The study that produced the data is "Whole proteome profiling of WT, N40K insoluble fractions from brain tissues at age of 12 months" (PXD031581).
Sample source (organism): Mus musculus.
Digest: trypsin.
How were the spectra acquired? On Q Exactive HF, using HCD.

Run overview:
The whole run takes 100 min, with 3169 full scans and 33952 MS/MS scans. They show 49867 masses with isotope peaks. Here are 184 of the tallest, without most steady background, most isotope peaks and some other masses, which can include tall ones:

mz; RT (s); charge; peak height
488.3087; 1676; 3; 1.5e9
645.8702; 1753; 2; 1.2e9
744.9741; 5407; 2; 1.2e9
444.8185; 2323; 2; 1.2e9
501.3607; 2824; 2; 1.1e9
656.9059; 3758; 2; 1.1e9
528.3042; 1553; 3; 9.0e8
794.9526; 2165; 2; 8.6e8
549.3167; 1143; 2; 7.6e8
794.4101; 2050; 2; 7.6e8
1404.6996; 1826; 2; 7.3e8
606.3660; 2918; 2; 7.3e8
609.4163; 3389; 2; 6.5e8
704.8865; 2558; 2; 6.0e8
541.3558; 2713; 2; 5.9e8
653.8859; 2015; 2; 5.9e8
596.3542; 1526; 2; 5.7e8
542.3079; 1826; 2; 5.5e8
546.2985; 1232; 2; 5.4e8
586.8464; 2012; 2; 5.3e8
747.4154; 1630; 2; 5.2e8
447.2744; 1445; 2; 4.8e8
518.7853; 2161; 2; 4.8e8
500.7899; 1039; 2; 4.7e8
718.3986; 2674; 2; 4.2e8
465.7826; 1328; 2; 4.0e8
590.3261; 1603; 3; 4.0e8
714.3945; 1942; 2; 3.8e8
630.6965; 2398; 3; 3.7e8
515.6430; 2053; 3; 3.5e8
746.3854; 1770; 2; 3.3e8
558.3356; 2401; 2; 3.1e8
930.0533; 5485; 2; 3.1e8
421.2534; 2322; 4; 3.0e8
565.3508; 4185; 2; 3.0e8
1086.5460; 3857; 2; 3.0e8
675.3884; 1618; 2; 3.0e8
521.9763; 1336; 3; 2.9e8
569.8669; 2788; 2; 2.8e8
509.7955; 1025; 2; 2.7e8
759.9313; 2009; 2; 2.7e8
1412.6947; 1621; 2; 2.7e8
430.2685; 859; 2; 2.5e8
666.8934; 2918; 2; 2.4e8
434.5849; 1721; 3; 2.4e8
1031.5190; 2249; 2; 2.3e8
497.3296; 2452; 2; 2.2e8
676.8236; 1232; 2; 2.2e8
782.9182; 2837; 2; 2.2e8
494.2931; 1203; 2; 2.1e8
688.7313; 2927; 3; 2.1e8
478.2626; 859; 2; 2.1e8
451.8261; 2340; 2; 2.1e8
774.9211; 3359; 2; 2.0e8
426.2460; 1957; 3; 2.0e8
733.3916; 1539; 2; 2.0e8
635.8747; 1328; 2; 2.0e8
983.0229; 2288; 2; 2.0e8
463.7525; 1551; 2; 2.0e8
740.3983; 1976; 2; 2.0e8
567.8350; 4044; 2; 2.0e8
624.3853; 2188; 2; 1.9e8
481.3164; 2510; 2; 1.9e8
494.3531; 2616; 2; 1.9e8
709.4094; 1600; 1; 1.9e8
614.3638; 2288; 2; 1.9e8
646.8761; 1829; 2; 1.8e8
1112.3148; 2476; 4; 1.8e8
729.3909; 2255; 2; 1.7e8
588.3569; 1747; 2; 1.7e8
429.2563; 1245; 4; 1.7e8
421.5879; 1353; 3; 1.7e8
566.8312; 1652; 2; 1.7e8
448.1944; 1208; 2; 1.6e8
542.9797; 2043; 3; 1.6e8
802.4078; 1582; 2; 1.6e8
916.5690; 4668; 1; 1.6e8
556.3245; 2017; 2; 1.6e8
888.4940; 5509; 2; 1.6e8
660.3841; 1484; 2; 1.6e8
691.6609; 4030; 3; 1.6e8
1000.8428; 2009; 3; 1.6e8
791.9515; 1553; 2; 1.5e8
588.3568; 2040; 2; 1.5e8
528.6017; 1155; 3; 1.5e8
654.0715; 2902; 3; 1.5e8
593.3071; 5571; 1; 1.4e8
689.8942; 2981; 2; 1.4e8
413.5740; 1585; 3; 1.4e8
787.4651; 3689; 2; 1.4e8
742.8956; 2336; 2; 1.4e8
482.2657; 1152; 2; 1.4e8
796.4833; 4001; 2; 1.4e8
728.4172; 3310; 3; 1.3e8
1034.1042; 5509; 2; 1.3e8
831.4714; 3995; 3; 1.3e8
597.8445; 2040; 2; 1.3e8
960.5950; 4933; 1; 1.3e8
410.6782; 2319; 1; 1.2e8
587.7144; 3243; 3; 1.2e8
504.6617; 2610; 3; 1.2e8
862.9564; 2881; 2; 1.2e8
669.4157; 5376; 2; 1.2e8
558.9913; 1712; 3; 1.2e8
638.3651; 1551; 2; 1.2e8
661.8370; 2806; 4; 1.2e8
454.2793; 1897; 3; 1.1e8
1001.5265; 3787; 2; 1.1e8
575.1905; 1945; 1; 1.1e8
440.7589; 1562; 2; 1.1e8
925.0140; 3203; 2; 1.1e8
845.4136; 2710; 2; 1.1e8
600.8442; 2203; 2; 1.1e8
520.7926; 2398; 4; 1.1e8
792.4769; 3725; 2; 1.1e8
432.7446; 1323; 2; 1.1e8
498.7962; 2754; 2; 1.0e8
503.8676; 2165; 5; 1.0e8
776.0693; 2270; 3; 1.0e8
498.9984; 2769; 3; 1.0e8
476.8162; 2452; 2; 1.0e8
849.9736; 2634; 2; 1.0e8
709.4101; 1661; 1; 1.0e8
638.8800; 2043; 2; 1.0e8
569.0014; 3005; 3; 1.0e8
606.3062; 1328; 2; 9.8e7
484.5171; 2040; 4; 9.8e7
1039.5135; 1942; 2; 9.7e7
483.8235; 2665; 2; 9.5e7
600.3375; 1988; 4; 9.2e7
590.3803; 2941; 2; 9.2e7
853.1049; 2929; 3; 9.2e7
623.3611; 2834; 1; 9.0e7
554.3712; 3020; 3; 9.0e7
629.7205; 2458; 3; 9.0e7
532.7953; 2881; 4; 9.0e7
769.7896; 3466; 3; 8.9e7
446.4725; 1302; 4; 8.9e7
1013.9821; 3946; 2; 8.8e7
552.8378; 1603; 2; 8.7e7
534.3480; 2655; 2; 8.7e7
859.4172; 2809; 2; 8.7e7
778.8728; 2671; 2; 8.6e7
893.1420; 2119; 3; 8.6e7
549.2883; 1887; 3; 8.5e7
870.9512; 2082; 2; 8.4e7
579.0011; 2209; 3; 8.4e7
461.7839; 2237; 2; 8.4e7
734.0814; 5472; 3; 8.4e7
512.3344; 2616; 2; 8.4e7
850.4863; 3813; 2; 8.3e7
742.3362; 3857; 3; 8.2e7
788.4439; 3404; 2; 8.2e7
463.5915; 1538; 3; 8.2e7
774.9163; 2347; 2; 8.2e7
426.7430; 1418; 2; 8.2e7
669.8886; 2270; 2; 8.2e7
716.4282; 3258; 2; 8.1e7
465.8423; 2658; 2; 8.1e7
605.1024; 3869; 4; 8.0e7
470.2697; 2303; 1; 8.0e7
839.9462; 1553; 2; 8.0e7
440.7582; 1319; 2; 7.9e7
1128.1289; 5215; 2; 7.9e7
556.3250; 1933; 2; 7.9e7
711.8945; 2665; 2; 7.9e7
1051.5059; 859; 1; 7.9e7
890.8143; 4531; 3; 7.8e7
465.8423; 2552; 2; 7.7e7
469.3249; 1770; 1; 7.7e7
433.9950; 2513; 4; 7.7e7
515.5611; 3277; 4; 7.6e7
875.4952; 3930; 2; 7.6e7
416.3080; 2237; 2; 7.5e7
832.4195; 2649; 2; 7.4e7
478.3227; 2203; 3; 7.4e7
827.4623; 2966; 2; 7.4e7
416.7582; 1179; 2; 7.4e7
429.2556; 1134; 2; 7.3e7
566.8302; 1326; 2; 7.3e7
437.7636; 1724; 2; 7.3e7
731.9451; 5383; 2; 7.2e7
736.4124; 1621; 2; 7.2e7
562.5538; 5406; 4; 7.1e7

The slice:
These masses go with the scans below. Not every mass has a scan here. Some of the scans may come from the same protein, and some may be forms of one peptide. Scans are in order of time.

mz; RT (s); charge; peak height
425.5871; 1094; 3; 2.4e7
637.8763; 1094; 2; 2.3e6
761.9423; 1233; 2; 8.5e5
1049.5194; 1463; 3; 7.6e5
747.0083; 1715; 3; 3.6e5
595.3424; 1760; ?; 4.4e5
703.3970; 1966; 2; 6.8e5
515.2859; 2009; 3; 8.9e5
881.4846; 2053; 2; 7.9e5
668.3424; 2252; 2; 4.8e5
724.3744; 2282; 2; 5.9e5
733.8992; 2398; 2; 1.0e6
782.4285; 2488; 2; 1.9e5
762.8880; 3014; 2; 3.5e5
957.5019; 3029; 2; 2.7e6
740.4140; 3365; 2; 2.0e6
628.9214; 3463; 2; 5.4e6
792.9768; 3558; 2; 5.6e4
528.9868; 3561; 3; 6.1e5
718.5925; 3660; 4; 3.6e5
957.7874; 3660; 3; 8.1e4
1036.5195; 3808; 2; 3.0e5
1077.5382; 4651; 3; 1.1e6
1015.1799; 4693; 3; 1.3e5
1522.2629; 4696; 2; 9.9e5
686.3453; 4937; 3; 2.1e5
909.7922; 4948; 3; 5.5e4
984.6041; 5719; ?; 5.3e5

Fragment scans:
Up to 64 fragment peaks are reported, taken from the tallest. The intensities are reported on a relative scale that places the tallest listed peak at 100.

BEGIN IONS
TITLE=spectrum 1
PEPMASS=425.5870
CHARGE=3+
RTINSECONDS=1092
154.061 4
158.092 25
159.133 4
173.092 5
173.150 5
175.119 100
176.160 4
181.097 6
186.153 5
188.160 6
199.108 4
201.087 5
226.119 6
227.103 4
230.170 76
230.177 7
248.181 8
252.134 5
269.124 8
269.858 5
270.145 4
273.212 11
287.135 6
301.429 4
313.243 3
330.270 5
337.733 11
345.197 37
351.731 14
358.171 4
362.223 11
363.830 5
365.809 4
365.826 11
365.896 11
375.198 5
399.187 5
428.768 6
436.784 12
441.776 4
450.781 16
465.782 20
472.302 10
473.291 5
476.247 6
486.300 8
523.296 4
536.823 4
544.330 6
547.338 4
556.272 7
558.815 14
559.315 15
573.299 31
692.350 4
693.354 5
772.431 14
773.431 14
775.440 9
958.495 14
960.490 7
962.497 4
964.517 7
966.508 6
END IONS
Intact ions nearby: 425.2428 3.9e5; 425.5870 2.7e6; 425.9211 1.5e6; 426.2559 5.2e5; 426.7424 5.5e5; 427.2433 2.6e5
Candidate sequences:
1. [TMT6plex]-DK[TMT6plex]PTAER [near certain, 99%]
Protein: Cytohesin-3 (Cyth3, O08967)
What each peak is:
158.092 → y(1)-NH3
173.092 → internal TA
175.119 → y(1)
181.097 → internal PT-H2O
199.108 → internal PT
201.087 → internal AE
230.170 → intact tag
252.134 → internal PTA-H2O
270.145 → internal PTA
287.135 → y(2)-NH3
345.197 → b(1)
351.731 → b(2) 2+
358.171 → y(3)-NH3
375.198 → y(3)
399.187 → internal PTAE
441.776 → b(4)-H2O 2+
450.781 → b(4) 2+
465.782 → y(6) 2+
476.247 → y(4)
486.300 → b(5) 2+
556.272 → y(5)-NH3
573.299 → y(5)

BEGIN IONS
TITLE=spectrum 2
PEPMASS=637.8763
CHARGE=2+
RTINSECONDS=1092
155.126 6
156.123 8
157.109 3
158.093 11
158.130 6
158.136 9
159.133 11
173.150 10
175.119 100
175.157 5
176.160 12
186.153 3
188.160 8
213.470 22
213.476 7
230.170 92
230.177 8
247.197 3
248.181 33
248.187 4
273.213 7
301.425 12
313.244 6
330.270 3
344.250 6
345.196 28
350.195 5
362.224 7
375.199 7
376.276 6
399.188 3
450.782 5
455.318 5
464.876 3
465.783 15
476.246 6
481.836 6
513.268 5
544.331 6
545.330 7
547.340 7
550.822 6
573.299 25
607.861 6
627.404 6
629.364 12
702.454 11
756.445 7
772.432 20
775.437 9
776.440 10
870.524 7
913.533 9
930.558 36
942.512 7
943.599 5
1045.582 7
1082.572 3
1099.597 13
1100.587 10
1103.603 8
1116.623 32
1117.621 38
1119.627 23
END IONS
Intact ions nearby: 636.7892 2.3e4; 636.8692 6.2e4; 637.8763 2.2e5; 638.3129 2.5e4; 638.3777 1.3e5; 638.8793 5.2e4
Same neutral mass as scan 1, at another charge and at about the same time. The peaks in common include that scan's b(1), b(4) 2+, y(1), y(3), y(4), y(5) and y(6) 2+.
Candidate sequences:
1. [TMT6plex]-DK[TMT6plex]PTAER [near certain, 99%]
Protein: Cytohesin-3 (Cyth3, O08967)
What each peak is:
157.109 → y(1)-H2O
158.093 → y(1)-NH3
175.119 → y(1)
230.170 → intact tag
345.196 → b(1)
375.199 → y(3)
399.188 → internal PTAE
450.782 → b(4) 2+
465.783 → y(6) 2+
476.246 → y(4)
550.822 → b(6) 2+
573.299 → y(5)
627.404 → internal K[TMT6plex]PTA
629.364 → precursor-NH3 2+
702.454 → b(2)
913.533 → y(6)-NH3
930.558 → y(6)

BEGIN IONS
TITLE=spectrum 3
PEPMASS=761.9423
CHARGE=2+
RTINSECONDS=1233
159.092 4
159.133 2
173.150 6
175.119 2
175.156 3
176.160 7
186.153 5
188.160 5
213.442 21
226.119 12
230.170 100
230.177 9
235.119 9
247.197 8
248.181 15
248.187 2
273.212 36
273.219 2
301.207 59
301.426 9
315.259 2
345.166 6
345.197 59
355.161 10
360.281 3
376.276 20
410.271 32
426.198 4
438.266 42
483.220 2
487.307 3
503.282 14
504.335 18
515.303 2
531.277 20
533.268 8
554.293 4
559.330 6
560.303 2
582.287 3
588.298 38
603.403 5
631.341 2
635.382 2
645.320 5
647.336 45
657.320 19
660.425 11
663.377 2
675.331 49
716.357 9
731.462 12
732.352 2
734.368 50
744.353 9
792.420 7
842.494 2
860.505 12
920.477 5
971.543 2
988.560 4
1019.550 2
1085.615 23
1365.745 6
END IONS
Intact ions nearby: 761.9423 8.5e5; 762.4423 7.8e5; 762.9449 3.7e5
Candidate sequences:
1. [TMT6plex]-AHPQEAGVQK[TMT6plex] [near certain, 99%]
Protein: Armadillo repeat-containing protein 6 (Armc6, Q8BNU0)
What each peak is:
230.170 → intact tag
273.212 → a(1)
301.207 → b(1)
355.161 → internal PQE
376.276 → y(1)
410.271 → a(2)
426.198 → internal PQEA
438.266 → b(2)
483.220 → internal PQEAG
487.307 → y(2)-NH3
504.335 → y(2)
582.287 → internal PQEAGV
603.403 → y(3)
635.382 → a(4)
660.425 → y(4)
663.377 → b(4)
731.462 → y(5)
792.420 → b(5)
842.494 → y(6)-H2O
860.505 → y(6)
920.477 → b(7)
971.543 → y(7)-NH3
988.560 → y(7)
1019.550 → b(8)
1085.615 → y(8)

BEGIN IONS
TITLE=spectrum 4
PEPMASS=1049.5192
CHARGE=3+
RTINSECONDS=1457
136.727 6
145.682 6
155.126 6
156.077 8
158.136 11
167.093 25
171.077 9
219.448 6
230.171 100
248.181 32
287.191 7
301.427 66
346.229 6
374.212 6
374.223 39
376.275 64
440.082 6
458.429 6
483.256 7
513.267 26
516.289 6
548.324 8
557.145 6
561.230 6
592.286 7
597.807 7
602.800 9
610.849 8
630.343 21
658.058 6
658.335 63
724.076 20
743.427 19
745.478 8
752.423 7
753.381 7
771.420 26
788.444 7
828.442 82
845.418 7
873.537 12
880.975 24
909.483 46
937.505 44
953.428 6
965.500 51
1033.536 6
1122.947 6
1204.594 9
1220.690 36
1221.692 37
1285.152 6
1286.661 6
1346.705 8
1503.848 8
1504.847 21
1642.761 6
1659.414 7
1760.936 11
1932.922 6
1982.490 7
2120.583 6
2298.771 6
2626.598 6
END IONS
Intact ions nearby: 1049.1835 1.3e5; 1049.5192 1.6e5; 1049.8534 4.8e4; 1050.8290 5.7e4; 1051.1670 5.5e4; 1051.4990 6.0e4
Candidate sequences: unknown

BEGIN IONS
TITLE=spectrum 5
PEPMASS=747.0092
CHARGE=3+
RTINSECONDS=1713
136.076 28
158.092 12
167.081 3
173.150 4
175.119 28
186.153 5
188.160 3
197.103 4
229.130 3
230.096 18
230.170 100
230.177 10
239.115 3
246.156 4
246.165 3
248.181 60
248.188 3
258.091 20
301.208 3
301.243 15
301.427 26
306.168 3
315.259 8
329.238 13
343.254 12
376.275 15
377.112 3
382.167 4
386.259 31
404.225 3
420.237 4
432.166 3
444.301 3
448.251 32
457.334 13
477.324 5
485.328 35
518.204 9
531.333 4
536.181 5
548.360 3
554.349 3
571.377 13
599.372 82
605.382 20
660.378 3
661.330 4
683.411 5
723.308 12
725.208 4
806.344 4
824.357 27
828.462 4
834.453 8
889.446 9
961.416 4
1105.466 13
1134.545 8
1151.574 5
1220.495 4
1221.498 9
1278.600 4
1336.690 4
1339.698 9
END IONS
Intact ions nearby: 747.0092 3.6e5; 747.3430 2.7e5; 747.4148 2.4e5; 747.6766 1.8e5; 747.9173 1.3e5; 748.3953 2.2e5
Candidate sequences:
1. [TMT6plex]-VGVNPC[Carbamidomethyl]YDGSHTC[Carbamidomethyl]DTTAR [near certain, 99%]
Protein: Nidogen-2 (Nid2, O88322)
What each peak is:
136.076 → imm(Y)
158.092 → y(1)-NH3
175.119 → y(1)
229.130 → y(2)-NH3
230.096 → internal PC[Carbamidomethyl]-CO
230.170 → intact tag
239.115 → internal HT
246.156 → y(2)
258.091 → internal PC[Carbamidomethyl]
301.243 → a(1)
329.238 → b(1)
377.112 → internal TC[Carbamidomethyl]D
386.259 → b(2)
448.251 → y(4)
457.334 → a(3)
485.328 → b(3)
536.181 → internal PC[Carbamidomethyl]YD
571.377 → a(4)
599.372 → b(4)
723.308 → y(6)
806.344 → y(7)-H2O
824.357 → y(7)
961.416 → y(8)
1105.466 → y(10)
1134.545 → b(8)
1220.495 → y(11)
1278.600 → b(10)

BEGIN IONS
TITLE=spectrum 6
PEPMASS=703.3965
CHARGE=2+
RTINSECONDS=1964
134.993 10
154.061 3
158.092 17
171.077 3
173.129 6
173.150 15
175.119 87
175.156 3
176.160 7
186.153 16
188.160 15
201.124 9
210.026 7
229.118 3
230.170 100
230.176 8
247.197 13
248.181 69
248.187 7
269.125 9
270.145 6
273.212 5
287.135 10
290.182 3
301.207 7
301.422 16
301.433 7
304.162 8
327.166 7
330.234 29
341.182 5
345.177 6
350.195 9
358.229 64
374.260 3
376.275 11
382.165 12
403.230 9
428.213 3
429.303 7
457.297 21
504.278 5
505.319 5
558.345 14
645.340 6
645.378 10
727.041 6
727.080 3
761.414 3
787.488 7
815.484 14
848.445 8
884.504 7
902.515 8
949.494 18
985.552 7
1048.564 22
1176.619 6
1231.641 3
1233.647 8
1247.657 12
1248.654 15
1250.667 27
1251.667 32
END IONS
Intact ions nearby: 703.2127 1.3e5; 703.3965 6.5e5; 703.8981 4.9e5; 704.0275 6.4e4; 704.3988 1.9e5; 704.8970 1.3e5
Candidate sequences:
1. [TMT6plex]-QVTSGLSTVER [near certain, 99%]
Protein: Laminin subunit gamma-3 (Lamc3, Q9R0B6)
What each peak is:
158.092 → y(1)-NH3
173.129 → internal VT-CO
175.119 → y(1)
201.124 → internal VT
229.118 → internal VE
230.170 → intact tag
287.135 → y(2)-NH3
304.162 → y(2)
330.234 → a(1)
345.177 → internal VTSG
358.229 → b(1)
403.230 → y(3)
429.303 → a(2)
457.297 → b(2)
504.278 → y(4)
558.345 → b(3)
645.378 → b(4)
761.414 → y(7)
787.488 → a(6)
815.484 → b(6)
848.445 → y(8)
884.504 → b(7)-H2O
902.515 → b(7)
949.494 → y(9)
985.552 → b(8)-H2O
1048.564 → y(10)

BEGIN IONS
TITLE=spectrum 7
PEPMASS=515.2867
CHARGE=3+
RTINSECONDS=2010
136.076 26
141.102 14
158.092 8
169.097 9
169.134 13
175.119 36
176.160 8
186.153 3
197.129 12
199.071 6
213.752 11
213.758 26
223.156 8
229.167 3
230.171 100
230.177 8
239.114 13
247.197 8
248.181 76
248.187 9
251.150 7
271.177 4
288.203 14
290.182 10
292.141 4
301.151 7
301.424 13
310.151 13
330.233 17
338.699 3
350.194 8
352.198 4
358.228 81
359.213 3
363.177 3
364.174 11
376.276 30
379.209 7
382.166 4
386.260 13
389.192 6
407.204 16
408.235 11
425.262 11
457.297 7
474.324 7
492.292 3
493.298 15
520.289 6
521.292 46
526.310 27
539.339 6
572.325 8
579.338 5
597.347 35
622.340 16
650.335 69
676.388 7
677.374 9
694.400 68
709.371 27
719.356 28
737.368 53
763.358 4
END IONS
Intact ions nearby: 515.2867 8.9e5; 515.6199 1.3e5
Candidate sequences:
1. [TMT6plex]-QYESLPATHIR [near certain, 99%]
Protein: Metastasis-associated protein MTA3 (Mta3, Q924K8)
What each peak is:
136.076 → imm(Y)
141.102 → internal PA-CO
158.092 → y(1)-NH3
169.097 → internal PA
175.119 → y(1)
223.156 → internal HI-CO
230.171 → intact tag
239.114 → internal TH
251.150 → internal HI
271.177 → y(2)-NH3
288.203 → y(2)
292.141 → internal ATH-H2O
310.151 → internal ATH
330.233 → a(1)
338.699 → y(6)-H2O 2+
352.198 → internal THI
358.228 → b(1)
407.204 → internal PATH
408.235 → y(3)-NH3
425.262 → y(3)
493.298 → a(2)
520.289 → internal PATHI
521.292 → b(2)
526.310 → y(4)
579.338 → y(5)-H2O
597.347 → y(5)
622.340 → a(3)
650.335 → b(3)
676.388 → y(6)-H2O
677.374 → y(6)-NH3
694.400 → y(6)
709.371 → a(4)
719.356 → b(4)-H2O
737.368 → b(4)

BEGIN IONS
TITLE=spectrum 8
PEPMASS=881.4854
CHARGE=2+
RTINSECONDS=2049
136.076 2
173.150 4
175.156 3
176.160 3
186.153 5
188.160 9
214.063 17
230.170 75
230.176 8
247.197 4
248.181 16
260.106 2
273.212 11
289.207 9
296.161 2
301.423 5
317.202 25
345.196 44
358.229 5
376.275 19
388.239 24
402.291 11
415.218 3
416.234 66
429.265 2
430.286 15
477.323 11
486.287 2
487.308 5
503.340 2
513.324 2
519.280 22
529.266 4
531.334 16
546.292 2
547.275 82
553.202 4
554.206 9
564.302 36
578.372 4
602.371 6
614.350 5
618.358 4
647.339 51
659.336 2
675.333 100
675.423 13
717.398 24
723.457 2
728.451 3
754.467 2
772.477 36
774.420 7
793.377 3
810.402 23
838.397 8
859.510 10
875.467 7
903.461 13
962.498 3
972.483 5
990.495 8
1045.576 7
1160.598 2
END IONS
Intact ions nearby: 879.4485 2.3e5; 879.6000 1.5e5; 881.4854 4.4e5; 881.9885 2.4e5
Candidate sequences:
1. [TMT6plex]-SITADGESPPTTK[TMT6plex] [near certain, 99%]
Protein: Voltage-dependent L-type calcium channel subunit alpha-1C (Cacna1c, Q01815)
What each peak is:
230.170 → intact tag
289.207 → a(1)
296.161 → internal PPT
317.202 → b(1)
376.275 → y(1)
402.291 → a(2)
430.286 → b(2)
477.323 → y(2)
503.340 → a(3)
513.324 → b(3)-H2O
531.334 → b(3)
578.372 → y(3)
602.371 → b(4)
675.423 → y(4)
717.398 → b(5)
754.467 → y(5)-H2O
772.477 → y(5)
774.420 → b(6)
859.510 → y(6)
875.467 → a(7)
903.461 → b(7)
962.498 → a(8)
972.483 → b(8)-H2O
990.495 → b(8)
1045.576 → y(8)
1160.598 → y(9)

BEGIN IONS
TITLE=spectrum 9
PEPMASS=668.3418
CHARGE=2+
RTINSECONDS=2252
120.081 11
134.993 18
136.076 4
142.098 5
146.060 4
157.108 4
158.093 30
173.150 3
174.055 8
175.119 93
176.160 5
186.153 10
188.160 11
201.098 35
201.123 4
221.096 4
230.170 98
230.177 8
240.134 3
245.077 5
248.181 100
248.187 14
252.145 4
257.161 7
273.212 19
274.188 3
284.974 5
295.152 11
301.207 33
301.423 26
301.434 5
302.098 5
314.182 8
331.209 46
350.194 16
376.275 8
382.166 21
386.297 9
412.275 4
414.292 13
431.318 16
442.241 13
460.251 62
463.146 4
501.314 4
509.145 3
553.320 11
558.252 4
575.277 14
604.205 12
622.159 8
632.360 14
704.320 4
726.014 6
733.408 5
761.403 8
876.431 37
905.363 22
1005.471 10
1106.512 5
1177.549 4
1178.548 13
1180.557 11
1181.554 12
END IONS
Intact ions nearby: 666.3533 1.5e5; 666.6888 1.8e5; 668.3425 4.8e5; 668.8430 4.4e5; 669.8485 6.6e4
Candidate sequences:
1. [TMT6plex]-ALW[Dioxidation]EDEGVR [very likely, 90%]
Protein: Guanine nucleotide-binding protein G(s) subunit alpha isoforms XLas (Gnas, Q6R0H7)
What each peak is:
157.108 → y(1)-H2O
158.093 → y(1)-NH3
175.119 → y(1)
230.170 → intact tag
245.077 → internal ED
257.161 → y(2)-NH3
273.212 → a(1)
274.188 → y(2)
301.207 → b(1)
302.098 → internal DEG
314.182 → y(3)-NH3
331.209 → y(3)
386.297 → a(2)
414.292 → b(2)
442.241 → y(4)-H2O
460.251 → y(4)
463.146 → internal W[Dioxidation]ED
558.252 → y(5)-NH3
575.277 → y(5)
632.360 → b(3)
704.320 → y(6)
733.408 → a(4)
761.403 → b(4)
876.431 → b(5)
905.363 → y(7)-NH3
1005.471 → b(6)

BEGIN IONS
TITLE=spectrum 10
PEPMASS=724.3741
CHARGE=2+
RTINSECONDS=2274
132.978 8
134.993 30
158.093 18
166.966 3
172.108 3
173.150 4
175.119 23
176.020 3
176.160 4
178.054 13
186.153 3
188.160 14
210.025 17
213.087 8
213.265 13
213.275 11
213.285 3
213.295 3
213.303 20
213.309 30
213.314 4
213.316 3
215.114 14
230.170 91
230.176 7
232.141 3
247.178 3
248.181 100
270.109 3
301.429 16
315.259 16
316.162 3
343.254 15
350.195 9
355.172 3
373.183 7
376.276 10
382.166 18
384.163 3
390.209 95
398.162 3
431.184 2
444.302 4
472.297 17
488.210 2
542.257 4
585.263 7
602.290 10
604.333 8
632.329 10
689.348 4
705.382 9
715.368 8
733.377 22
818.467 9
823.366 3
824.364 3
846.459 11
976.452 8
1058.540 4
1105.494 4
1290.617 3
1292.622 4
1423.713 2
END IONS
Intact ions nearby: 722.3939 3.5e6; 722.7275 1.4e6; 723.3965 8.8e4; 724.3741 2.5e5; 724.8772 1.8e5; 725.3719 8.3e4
Candidate sequences:
1. [TMT6plex]-LEC[Carbamidomethyl]TLPDGTGR [near certain, 99%]
Protein: Nidogen-2 (Nid2, O88322)
What each peak is:
158.093 → y(1)-NH3
175.119 → y(1)
215.114 → y(2)-NH3
230.170 → intact tag
232.141 → y(2)
270.109 → internal PDG
315.259 → a(1)
316.162 → y(3)-NH3
343.254 → b(1)
373.183 → y(4)-NH3
390.209 → y(4)
444.302 → a(2)
472.297 → b(2)
488.210 → y(5)-NH3
585.263 → y(6)-NH3
602.290 → y(6)
604.333 → a(3)
632.329 → b(3)
705.382 → a(4)
715.368 → y(7)
733.377 → b(4)
818.467 → a(5)
846.459 → b(5)
976.452 → y(9)
1058.540 → b(7)
1105.494 → y(10)

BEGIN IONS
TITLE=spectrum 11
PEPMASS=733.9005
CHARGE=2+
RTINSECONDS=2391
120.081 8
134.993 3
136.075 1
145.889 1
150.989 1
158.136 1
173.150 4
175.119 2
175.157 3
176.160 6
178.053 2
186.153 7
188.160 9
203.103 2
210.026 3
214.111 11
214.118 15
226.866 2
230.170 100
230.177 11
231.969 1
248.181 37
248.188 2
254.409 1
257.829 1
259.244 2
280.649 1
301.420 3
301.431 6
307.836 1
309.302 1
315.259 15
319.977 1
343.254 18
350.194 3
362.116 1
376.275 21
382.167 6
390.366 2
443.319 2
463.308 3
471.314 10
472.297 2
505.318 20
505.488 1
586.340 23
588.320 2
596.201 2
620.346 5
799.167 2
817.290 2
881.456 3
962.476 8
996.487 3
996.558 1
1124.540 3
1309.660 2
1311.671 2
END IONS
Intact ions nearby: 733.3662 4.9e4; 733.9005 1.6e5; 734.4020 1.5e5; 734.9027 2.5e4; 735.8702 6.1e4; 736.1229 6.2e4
Candidate sequences:
1. [TMT6plex]-IQDFNDEK[TMT6plex] [near certain, 99%]
Protein: Vacuolar protein sorting 13D (Vps13d, B1ART2)
What each peak is:
120.081 → imm(F)
230.170 → intact tag
315.259 → a(1)
343.254 → b(1)
376.275 → y(1)
443.319 → a(2)
471.314 → b(2)
505.318 → y(2)
586.340 → b(3)
620.346 → y(3)
881.456 → y(5)
962.476 → b(6)
996.487 → y(6)
1124.540 → y(7)

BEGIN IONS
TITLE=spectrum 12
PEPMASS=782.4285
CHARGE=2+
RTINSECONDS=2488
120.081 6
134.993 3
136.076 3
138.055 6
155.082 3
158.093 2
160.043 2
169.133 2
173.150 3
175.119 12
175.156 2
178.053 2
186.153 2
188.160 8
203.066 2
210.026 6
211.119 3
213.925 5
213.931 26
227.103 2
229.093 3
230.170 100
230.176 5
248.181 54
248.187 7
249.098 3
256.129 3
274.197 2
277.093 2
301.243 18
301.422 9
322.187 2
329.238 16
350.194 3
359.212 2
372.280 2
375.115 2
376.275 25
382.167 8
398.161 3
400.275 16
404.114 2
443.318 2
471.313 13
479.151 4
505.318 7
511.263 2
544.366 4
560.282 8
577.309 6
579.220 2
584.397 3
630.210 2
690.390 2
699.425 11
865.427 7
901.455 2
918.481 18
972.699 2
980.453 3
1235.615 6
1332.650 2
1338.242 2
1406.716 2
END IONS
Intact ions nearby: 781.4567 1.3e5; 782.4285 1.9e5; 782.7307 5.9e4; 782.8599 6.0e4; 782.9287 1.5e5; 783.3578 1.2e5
Candidate sequences:
1. [TMT6plex]-VAALDC[Carbamidomethyl]AEEK[TMT6plex] [near certain, 99%]
Protein: Sulfhydryl oxidase 2 (Qsox2, Q3TMX7)
What each peak is:
230.170 → intact tag
301.243 → a(1)
329.238 → b(1)
372.280 → a(2)
376.275 → y(1)
400.275 → b(2)
443.318 → a(3)
471.313 → b(3)
505.318 → y(2)
584.397 → b(4)
699.425 → b(5)
865.427 → y(5)
980.453 → y(6)
1235.615 → y(9)

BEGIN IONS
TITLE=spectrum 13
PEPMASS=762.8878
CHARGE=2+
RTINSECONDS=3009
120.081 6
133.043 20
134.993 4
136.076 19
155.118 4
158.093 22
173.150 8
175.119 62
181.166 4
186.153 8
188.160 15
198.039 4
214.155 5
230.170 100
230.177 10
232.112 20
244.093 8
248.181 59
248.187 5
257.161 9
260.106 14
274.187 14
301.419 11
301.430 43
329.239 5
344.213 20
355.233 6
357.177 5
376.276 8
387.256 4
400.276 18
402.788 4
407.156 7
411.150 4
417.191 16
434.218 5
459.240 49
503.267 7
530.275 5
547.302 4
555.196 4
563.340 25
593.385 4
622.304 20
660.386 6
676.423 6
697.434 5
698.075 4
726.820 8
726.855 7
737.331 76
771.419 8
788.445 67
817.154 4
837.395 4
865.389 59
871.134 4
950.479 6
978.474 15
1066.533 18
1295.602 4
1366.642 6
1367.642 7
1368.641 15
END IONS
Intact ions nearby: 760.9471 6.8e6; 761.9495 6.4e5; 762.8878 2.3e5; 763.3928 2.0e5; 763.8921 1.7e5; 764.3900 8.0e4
Candidate sequences:
1. [TMT6plex]-NDYDQLLC[Carbamidomethyl]VR [near certain, 99%]
Protein: Vacuolar protein sorting 13D (Vps13d, B1ART2)
What each peak is:
133.043 → imm(C(cam))
136.076 → imm(Y)
158.093 → y(1)-NH3
175.119 → y(1)
230.170 → intact tag
232.112 → internal C[Carbamidomethyl]V-CO
244.093 → internal DQ
257.161 → y(2)-NH3
260.106 → internal C[Carbamidomethyl]V
274.187 → y(2)
344.213 → b(1)
355.233 → internal QLL
357.177 → internal DQL
407.156 → internal YDQ
417.191 → y(3)-NH3
434.218 → y(3)
459.240 → b(2)
530.275 → y(4)-NH3
547.302 → y(4)
622.304 → b(3)
660.386 → y(5)
737.331 → b(4)
771.419 → y(6)-NH3
788.445 → y(6)
837.395 → a(5)
865.389 → b(5)
950.479 → a(6)
978.474 → b(6)
1066.533 → y(8)

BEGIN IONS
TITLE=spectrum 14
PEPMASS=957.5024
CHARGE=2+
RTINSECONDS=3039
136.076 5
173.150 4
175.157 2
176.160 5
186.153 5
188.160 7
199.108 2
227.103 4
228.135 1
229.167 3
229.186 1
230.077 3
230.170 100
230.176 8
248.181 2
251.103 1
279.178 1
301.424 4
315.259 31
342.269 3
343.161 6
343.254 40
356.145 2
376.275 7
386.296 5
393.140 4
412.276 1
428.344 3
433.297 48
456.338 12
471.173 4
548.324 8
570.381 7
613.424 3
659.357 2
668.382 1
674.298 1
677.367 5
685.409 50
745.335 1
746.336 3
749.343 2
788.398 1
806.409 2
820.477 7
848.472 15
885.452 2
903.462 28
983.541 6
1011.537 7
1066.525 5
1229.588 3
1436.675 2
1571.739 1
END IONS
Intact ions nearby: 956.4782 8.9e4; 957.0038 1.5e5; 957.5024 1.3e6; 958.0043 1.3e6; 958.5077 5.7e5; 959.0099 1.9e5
Candidate sequences:
1. [TMT6plex]-IINDYYPEEDGK[TMT6plex] [near certain, 99%]
Protein: Eukaryotic translation initiation factor 3 subunit B (Eif3b, Q8JZQ9)
What each peak is:
136.076 → imm(Y)
199.108 → internal PE-CO
227.103 → internal PE
228.135 → internal IN
230.077 → internal ND
230.170 → intact tag
315.259 → a(1)
343.161 → internal IND
343.254 → b(1)
356.145 → internal PEE
376.275 → y(1)
393.140 → internal NDY
428.344 → a(2)
433.297 → y(2)
456.338 → b(2)
471.173 → internal PEED
548.324 → y(3)
570.381 → b(3)
659.357 → y(4)-H2O
668.382 → b(4)-NH3
677.367 → y(4)
685.409 → b(4)
788.398 → y(5)-H2O
806.409 → y(5)
820.477 → a(5)
848.472 → b(5)
885.452 → y(6)-H2O
903.462 → y(6)
983.541 → a(6)
1011.537 → b(6)
1066.525 → y(7)
1229.588 → y(8)
1571.739 → y(11)

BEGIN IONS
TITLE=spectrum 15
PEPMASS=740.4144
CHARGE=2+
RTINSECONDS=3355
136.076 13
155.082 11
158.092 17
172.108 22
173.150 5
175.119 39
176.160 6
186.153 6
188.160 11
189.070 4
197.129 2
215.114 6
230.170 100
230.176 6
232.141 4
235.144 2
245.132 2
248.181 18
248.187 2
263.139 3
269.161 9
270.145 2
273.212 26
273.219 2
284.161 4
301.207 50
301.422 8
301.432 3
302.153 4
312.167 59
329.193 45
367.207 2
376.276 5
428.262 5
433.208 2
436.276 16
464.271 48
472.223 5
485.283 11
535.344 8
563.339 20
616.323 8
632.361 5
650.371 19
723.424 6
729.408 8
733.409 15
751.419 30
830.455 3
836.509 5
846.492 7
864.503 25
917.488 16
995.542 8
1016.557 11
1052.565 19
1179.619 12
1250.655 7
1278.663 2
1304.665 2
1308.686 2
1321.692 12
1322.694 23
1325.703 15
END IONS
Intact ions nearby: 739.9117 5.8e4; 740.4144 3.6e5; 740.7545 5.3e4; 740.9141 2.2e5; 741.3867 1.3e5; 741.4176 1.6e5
Candidate sequences:
1. [TMT6plex]-AYVSTLMGVPGR [near certain, 99%]
Protein: Eukaryotic translation initiation factor 3 subunit F (Eif3f, Q9DCH4)
What each peak is:
136.076 → imm(Y)
155.082 → internal PG
158.092 → y(1)-NH3
175.119 → y(1)
189.070 → internal MG
197.129 → internal VP
215.114 → y(2)-NH3
230.170 → intact tag
232.141 → y(2)
235.144 → internal YV-CO
245.132 → internal LM
263.139 → internal YV
273.212 → a(1)
301.207 → b(1)
302.153 → internal LMG
312.167 → y(3)-NH3
329.193 → y(3)
428.262 → y(4)
433.208 → internal STLM
436.276 → a(2)
464.271 → b(2)
485.283 → y(5)
535.344 → a(3)
563.339 → b(3)
616.323 → y(6)
632.361 → b(4)-H2O
650.371 → b(4)
723.424 → a(5)
729.408 → y(7)
733.409 → b(5)-H2O
751.419 → b(5)
830.455 → y(8)
836.509 → a(6)
846.492 → b(6)-H2O
864.503 → b(6)
917.488 → y(9)
995.542 → b(7)
1016.557 → y(10)
1052.565 → b(8)
1179.619 → y(11)

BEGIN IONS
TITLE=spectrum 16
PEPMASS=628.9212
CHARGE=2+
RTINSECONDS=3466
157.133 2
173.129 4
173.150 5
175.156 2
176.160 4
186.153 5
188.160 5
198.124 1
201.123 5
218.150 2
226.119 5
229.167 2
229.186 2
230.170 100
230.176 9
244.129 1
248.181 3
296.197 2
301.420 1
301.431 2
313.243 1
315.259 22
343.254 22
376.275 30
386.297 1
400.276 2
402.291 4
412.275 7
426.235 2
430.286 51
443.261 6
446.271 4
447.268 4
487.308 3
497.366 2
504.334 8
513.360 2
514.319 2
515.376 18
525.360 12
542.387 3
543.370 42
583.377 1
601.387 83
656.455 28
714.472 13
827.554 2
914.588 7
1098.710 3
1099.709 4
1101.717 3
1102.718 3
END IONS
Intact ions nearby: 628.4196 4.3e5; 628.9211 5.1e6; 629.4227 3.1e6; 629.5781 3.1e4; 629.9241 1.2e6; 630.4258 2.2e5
Candidate sequences:
1. [TMT6plex]-ISILPQK[TMT6plex] [very likely, 90%]
What each peak is:
173.129 → internal SI-CO
198.124 → internal PQ-CO
201.123 → internal SI
226.119 → internal PQ
230.170 → intact tag
315.259 → a(1)
343.254 → b(1)
376.275 → y(1)
402.291 → a(2)
412.275 → b(2)-H2O
430.286 → b(2)
487.308 → y(2)-NH3
504.334 → y(2)
515.376 → a(3)
525.360 → b(3)-H2O
543.370 → b(3)
583.377 → y(3)-H2O
601.387 → y(3)
656.455 → b(4)
714.472 → y(4)
827.554 → y(5)
914.588 → y(6)

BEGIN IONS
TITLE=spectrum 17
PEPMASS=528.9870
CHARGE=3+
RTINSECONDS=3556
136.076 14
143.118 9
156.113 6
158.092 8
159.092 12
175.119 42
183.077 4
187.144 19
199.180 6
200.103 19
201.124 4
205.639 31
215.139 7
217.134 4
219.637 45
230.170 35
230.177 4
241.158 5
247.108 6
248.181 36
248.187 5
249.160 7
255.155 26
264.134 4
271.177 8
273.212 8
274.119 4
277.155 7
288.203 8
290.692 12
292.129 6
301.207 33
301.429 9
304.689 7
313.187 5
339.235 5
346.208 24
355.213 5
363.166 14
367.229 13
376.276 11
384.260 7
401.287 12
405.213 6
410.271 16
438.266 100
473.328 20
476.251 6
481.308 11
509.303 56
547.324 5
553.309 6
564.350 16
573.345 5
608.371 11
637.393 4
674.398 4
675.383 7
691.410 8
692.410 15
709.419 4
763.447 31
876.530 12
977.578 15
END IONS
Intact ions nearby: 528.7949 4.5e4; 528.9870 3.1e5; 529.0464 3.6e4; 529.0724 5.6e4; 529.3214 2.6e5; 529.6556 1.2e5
Candidate sequences:
1. [TMT6plex]-AHAVTLAQYLIR [near certain, 99%]
Protein: Protein tyrosine phosphatase domain-containing protein 1 (Ptpdc1, Q6NZK8)
What each peak is:
136.076 → imm(Y)
158.092 → y(1)-NH3
175.119 → y(1)
187.144 → internal TL-CO
200.103 → internal AQ
201.124 → internal VT
215.139 → internal TL
219.637 → b(2) 2+
230.170 → intact tag
249.160 → internal YL-CO
255.155 → b(3) 2+
264.134 → internal QY-CO
271.177 → y(2)-NH3
273.212 → a(1)
277.155 → internal YL
288.203 → y(2)
292.129 → internal QY
301.207 → b(1)
304.689 → b(4) 2+
313.187 → internal LAQ
346.208 → b(5)-H2O 2+
355.213 → b(5) 2+
363.166 → internal AQY
384.260 → y(3)-NH3
401.287 → y(3)
405.213 → internal QYL
410.271 → a(2)
438.266 → b(2)
476.251 → internal LAQY
481.308 → a(3)
509.303 → b(3)
547.324 → y(4)-NH3
564.350 → y(4)
608.371 → b(4)
675.383 → y(5)-NH3
691.410 → b(5)-H2O
692.410 → y(5)
709.419 → b(5)
763.447 → y(6)
876.530 → y(7)
977.578 → y(8)

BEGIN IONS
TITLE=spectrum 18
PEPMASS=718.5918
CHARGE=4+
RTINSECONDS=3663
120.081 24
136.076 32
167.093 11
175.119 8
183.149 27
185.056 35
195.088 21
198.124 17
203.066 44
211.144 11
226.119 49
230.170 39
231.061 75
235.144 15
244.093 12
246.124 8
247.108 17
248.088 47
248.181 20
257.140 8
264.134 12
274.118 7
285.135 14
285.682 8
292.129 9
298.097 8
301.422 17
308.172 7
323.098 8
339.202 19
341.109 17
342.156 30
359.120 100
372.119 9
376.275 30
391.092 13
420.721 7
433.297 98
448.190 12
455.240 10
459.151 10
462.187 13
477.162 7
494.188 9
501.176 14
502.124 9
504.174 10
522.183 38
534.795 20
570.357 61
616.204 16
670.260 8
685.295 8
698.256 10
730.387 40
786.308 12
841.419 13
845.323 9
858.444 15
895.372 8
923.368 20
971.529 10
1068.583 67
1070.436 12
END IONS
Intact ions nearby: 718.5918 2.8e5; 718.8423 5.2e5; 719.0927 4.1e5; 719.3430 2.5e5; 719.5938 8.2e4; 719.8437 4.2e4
Candidate sequences:
1. DDQYVPQC[Carbamidomethyl]DDLGHFIPLQC[Carbamidomethyl]HGK[TMT6plex] [very likely, 90%]
Protein: Nidogen-2 (Nid2, O88322)
What each peak is:
120.081 → imm(F)
136.076 → imm(Y)
167.093 → internal GH-CO
183.149 → internal IP-CO
195.088 → internal GH
198.124 → internal PQ-CO
203.066 → a(2)
211.144 → internal IP
226.119 → internal PQ
230.170 → intact tag
231.061 → b(2)
244.093 → internal DQ
257.140 → internal HF-CO
264.134 → internal QY-CO
285.135 → internal HF
285.682 → y(3) 2+
292.129 → internal QY
298.097 → internal C[Carbamidomethyl]H
308.172 → internal LGH
339.202 → internal PLQ
341.109 → b(3)-H2O
342.156 → internal GHF
359.120 → b(3)
376.275 → y(1)
391.092 → internal C[Carbamidomethyl]DD
433.297 → y(2)
455.240 → internal LGHF
494.188 → a(4)
501.176 → internal PQC[Carbamidomethyl]D
504.174 → b(4)-H2O
522.183 → b(4)
534.795 → y(7) 2+
570.357 → y(3)
616.204 → internal PQC[Carbamidomethyl]DD
730.387 → y(4)
841.419 → y(5)-NH3
858.444 → y(5)
971.529 → y(6)
1068.583 → y(7)

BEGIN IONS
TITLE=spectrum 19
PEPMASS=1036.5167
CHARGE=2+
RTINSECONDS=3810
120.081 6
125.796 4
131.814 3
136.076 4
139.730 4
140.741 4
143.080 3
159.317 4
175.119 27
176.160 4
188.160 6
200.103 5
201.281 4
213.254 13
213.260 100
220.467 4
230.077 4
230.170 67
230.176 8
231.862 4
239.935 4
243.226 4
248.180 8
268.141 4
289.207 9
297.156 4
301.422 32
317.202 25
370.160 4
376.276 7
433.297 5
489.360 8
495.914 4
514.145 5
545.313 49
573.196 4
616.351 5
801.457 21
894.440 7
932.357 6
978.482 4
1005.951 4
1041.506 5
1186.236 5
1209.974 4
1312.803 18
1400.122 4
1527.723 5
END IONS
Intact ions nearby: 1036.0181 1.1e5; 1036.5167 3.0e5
Candidate sequences: not identified

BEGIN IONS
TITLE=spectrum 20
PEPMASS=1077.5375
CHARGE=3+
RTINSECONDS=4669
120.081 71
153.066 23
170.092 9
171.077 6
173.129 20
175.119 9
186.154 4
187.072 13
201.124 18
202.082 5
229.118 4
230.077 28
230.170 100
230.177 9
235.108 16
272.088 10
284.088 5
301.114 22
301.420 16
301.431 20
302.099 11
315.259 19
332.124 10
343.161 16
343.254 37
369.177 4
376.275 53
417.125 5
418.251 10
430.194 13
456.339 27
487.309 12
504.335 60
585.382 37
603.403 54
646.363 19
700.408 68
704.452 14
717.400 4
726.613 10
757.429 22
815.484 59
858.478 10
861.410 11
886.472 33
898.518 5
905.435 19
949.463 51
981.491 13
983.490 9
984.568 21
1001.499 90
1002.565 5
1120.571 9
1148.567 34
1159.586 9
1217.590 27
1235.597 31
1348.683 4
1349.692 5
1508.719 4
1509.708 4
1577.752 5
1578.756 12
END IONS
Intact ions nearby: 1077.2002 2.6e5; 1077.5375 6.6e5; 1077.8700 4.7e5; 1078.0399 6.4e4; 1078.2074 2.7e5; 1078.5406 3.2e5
Candidate sequences:
1. [TMT6plex]-LLEDGEDFSLNDALDSSNSM[Oxidation]QTVQK[TMT6plex] [near certain, 99%]
Protein: Keratin, type I cytoskeletal 18 (Krt18, P05784) (or a close relative)
What each peak is:
120.081 → imm(F)
173.129 → internal SL-CO
187.072 → internal GE
201.124 → internal SL
202.082 → internal SN
229.118 → internal LD
230.077 → internal ND
230.170 → intact tag
235.108 → internal FS
284.088 → internal EDG-H2O
301.114 → internal NDA
302.099 → internal EDG
315.259 → a(1)
343.161 → internal LND
343.254 → b(1)
376.275 → y(1)
417.125 → internal DGED
430.194 → internal SLND
456.339 → b(2)
487.309 → y(2)-NH3
504.335 → y(2)
585.382 → b(3)
603.403 → y(3)
700.408 → b(4)
704.452 → y(4)
757.429 → b(5)
815.484 → y(5)-NH3
858.478 → a(6)
886.472 → b(6)
983.490 → b(7)-H2O
1001.499 → b(7)
1120.571 → a(8)
1148.567 → b(8)
1217.590 → b(9)-H2O
1235.597 → b(9)
1348.683 → b(10)
1349.692 → b(10) iso1
1577.752 → b(12)

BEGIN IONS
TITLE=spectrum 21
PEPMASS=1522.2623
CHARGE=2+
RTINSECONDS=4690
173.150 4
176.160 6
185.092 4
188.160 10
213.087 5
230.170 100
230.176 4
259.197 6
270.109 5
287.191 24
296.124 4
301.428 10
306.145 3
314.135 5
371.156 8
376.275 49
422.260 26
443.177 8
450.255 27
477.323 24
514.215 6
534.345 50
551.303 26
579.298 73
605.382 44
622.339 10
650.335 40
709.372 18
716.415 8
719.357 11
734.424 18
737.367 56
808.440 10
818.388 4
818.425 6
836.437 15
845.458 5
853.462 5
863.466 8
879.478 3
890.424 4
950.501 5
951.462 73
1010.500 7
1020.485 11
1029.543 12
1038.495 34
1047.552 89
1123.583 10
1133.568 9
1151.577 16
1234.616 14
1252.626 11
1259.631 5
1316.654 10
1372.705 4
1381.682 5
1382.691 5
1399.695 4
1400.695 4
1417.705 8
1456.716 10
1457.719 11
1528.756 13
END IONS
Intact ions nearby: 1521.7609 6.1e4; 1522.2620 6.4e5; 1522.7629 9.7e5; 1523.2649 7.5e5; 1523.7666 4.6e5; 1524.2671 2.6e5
Candidate sequences:
1. [TMT6plex]-GYEASVDSLTFGAVTGPDPSEEAGTK[TMT6plex] [near certain, 99%]
Protein: Protein-glutamine gamma-glutamyltransferase 2 (Tgm2, P21981)
What each peak is:
185.092 → internal PS
213.087 → internal PD
230.170 → intact tag
259.197 → a(1)
270.109 → internal GPD
287.191 → b(1)
296.124 → internal PSE-H2O
306.145 → internal TFG
314.135 → internal PSE
371.156 → internal TGPD
376.275 → y(1)
422.260 → a(2)
443.177 → internal PSEE
450.255 → b(2)
477.323 → y(2)
514.215 → internal PSEEA
534.345 → y(3)
551.303 → a(3)
579.298 → b(3)
605.382 → y(4)
622.339 → a(4)
650.335 → b(4)
709.372 → a(5)
716.415 → y(5)-H2O
719.357 → b(5)-H2O
734.424 → y(5)
737.367 → b(5)
808.440 → a(6)
818.425 → b(6)-H2O
836.437 → b(6)
845.458 → y(6)-H2O
863.466 → y(6)
950.501 → y(7)
951.462 → b(7)
1010.500 → a(8)
1020.485 → b(8)-H2O
1029.543 → y(8)-H2O
1038.495 → b(8)
1047.552 → y(8)
1123.583 → a(9)
1133.568 → b(9)-H2O
1151.577 → b(9)
1234.616 → b(10)-H2O
1252.626 → b(10)
1259.631 → y(10)
1316.654 → y(11)
1381.682 → b(11)-H2O
1382.691 → b(11)-H2O iso1
1399.695 → b(11)
1400.695 → b(11) iso1
1417.705 → y(12)
1456.716 → b(12)
1457.719 → b(12) iso1

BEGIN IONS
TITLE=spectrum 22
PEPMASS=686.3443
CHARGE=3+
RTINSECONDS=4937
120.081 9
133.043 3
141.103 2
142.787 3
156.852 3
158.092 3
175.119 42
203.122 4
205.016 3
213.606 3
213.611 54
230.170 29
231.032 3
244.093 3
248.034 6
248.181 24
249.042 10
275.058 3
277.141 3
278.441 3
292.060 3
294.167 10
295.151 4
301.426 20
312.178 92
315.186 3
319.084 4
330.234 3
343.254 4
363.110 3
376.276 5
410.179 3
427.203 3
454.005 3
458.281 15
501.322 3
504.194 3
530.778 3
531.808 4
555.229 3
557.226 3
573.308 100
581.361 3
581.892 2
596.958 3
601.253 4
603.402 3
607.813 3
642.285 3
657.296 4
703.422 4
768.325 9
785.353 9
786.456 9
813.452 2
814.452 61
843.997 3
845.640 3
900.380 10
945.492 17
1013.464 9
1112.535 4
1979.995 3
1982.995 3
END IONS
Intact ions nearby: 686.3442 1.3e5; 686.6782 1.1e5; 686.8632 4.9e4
Candidate sequences: none found

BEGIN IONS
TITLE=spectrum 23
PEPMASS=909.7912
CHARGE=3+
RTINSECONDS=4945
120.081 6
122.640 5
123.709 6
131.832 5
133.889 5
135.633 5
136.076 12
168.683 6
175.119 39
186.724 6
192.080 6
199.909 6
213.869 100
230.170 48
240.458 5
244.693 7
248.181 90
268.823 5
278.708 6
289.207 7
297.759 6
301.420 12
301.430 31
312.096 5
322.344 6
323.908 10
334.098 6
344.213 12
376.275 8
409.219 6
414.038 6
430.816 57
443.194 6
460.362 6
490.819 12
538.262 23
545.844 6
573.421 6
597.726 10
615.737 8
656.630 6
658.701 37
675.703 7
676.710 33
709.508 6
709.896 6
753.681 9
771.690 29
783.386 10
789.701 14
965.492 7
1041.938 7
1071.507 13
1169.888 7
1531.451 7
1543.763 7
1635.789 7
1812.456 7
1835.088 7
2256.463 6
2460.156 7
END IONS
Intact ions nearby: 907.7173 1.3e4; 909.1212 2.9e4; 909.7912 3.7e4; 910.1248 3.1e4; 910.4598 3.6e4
Candidate sequences: unknown

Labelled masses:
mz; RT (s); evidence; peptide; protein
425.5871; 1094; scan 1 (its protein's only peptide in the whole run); [TMT6plex]-DK[TMT6plex]PTAER; Cyth3 (rests on one peptide)
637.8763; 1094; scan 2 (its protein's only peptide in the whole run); [TMT6plex]-DK[TMT6plex]PTAER; Cyth3 (rests on one peptide)
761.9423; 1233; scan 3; [TMT6plex]-AHPQEAGVQK[TMT6plex]; Armc6
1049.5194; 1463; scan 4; unknown; -
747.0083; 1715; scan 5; [TMT6plex]-VGVNPC[Carbamidomethyl]YDGSHTC[Carbamidomethyl]DTTAR; Nid2
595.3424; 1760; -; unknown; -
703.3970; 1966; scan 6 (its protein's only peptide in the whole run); [TMT6plex]-QVTSGLSTVER; Lamc3 (rests on one peptide)
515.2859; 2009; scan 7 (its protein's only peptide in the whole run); [TMT6plex]-QYESLPATHIR; Mta3 (rests on one peptide)
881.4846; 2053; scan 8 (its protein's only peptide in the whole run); [TMT6plex]-SITADGESPPTTK[TMT6plex]; Cacna1c (rests on one peptide)
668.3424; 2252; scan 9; [TMT6plex]-ALW[Dioxidation]EDEGVR; Gnas
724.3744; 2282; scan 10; [TMT6plex]-LEC[Carbamidomethyl]TLPDGTGR; Nid2
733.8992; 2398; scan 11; [TMT6plex]-IQDFNDEK[TMT6plex]; Vps13d
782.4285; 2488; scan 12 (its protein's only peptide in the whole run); [TMT6plex]-VAALDC[Carbamidomethyl]AEEK[TMT6plex]; Qsox2 (rests on one peptide)
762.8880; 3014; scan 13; [TMT6plex]-NDYDQLLC[Carbamidomethyl]VR; Vps13d
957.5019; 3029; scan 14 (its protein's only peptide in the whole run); [TMT6plex]-IINDYYPEEDGK[TMT6plex]; Eif3b (rests on one peptide)
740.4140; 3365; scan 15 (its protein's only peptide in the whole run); [TMT6plex]-AYVSTLMGVPGR; Eif3f (rests on one peptide)
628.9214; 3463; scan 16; [TMT6plex]-ISILPQK[TMT6plex]; -
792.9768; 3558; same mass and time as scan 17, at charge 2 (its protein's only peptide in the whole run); [TMT6plex]-AHAVTLAQYLIR; Ptpdc1 (rests on one peptide)
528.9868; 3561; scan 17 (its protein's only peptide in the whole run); [TMT6plex]-AHAVTLAQYLIR; Ptpdc1 (rests on one peptide)
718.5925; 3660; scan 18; DDQYVPQC[Carbamidomethyl]DDLGHFIPLQC[Carbamidomethyl]HGK[TMT6plex]; Nid2
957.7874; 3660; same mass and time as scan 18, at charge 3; DDQYVPQC[Carbamidomethyl]DDLGHFIPLQC[Carbamidomethyl]HGK[TMT6plex]; Nid2
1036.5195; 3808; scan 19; unknown; -
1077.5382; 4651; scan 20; [TMT6plex]-LLEDGEDFSLNDALDSSNSM[Oxidation]QTVQK[TMT6plex]; Krt18 (or a close relative)
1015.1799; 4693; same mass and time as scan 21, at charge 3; [TMT6plex]-GYEASVDSLTFGAVTGPDPSEEAGTK[TMT6plex]; Tgm2
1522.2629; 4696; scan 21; [TMT6plex]-GYEASVDSLTFGAVTGPDPSEEAGTK[TMT6plex]; Tgm2
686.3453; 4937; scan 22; unknown; -
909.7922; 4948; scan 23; unknown; -
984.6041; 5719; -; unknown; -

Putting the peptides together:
- Scans 5, 10 and 18: 3 peptides of Nidogen-2 (Nid2, O88322). These scans cover residues 781-798, 1064-1085 and 1326-1336 of its 1403 residues.
- Scans 11 and 13: 2 peptides of Vacuolar protein sorting 13D (Vps13d, B1ART2). These scans cover residues 94-101 and 3449-3458 of its 4390 residues.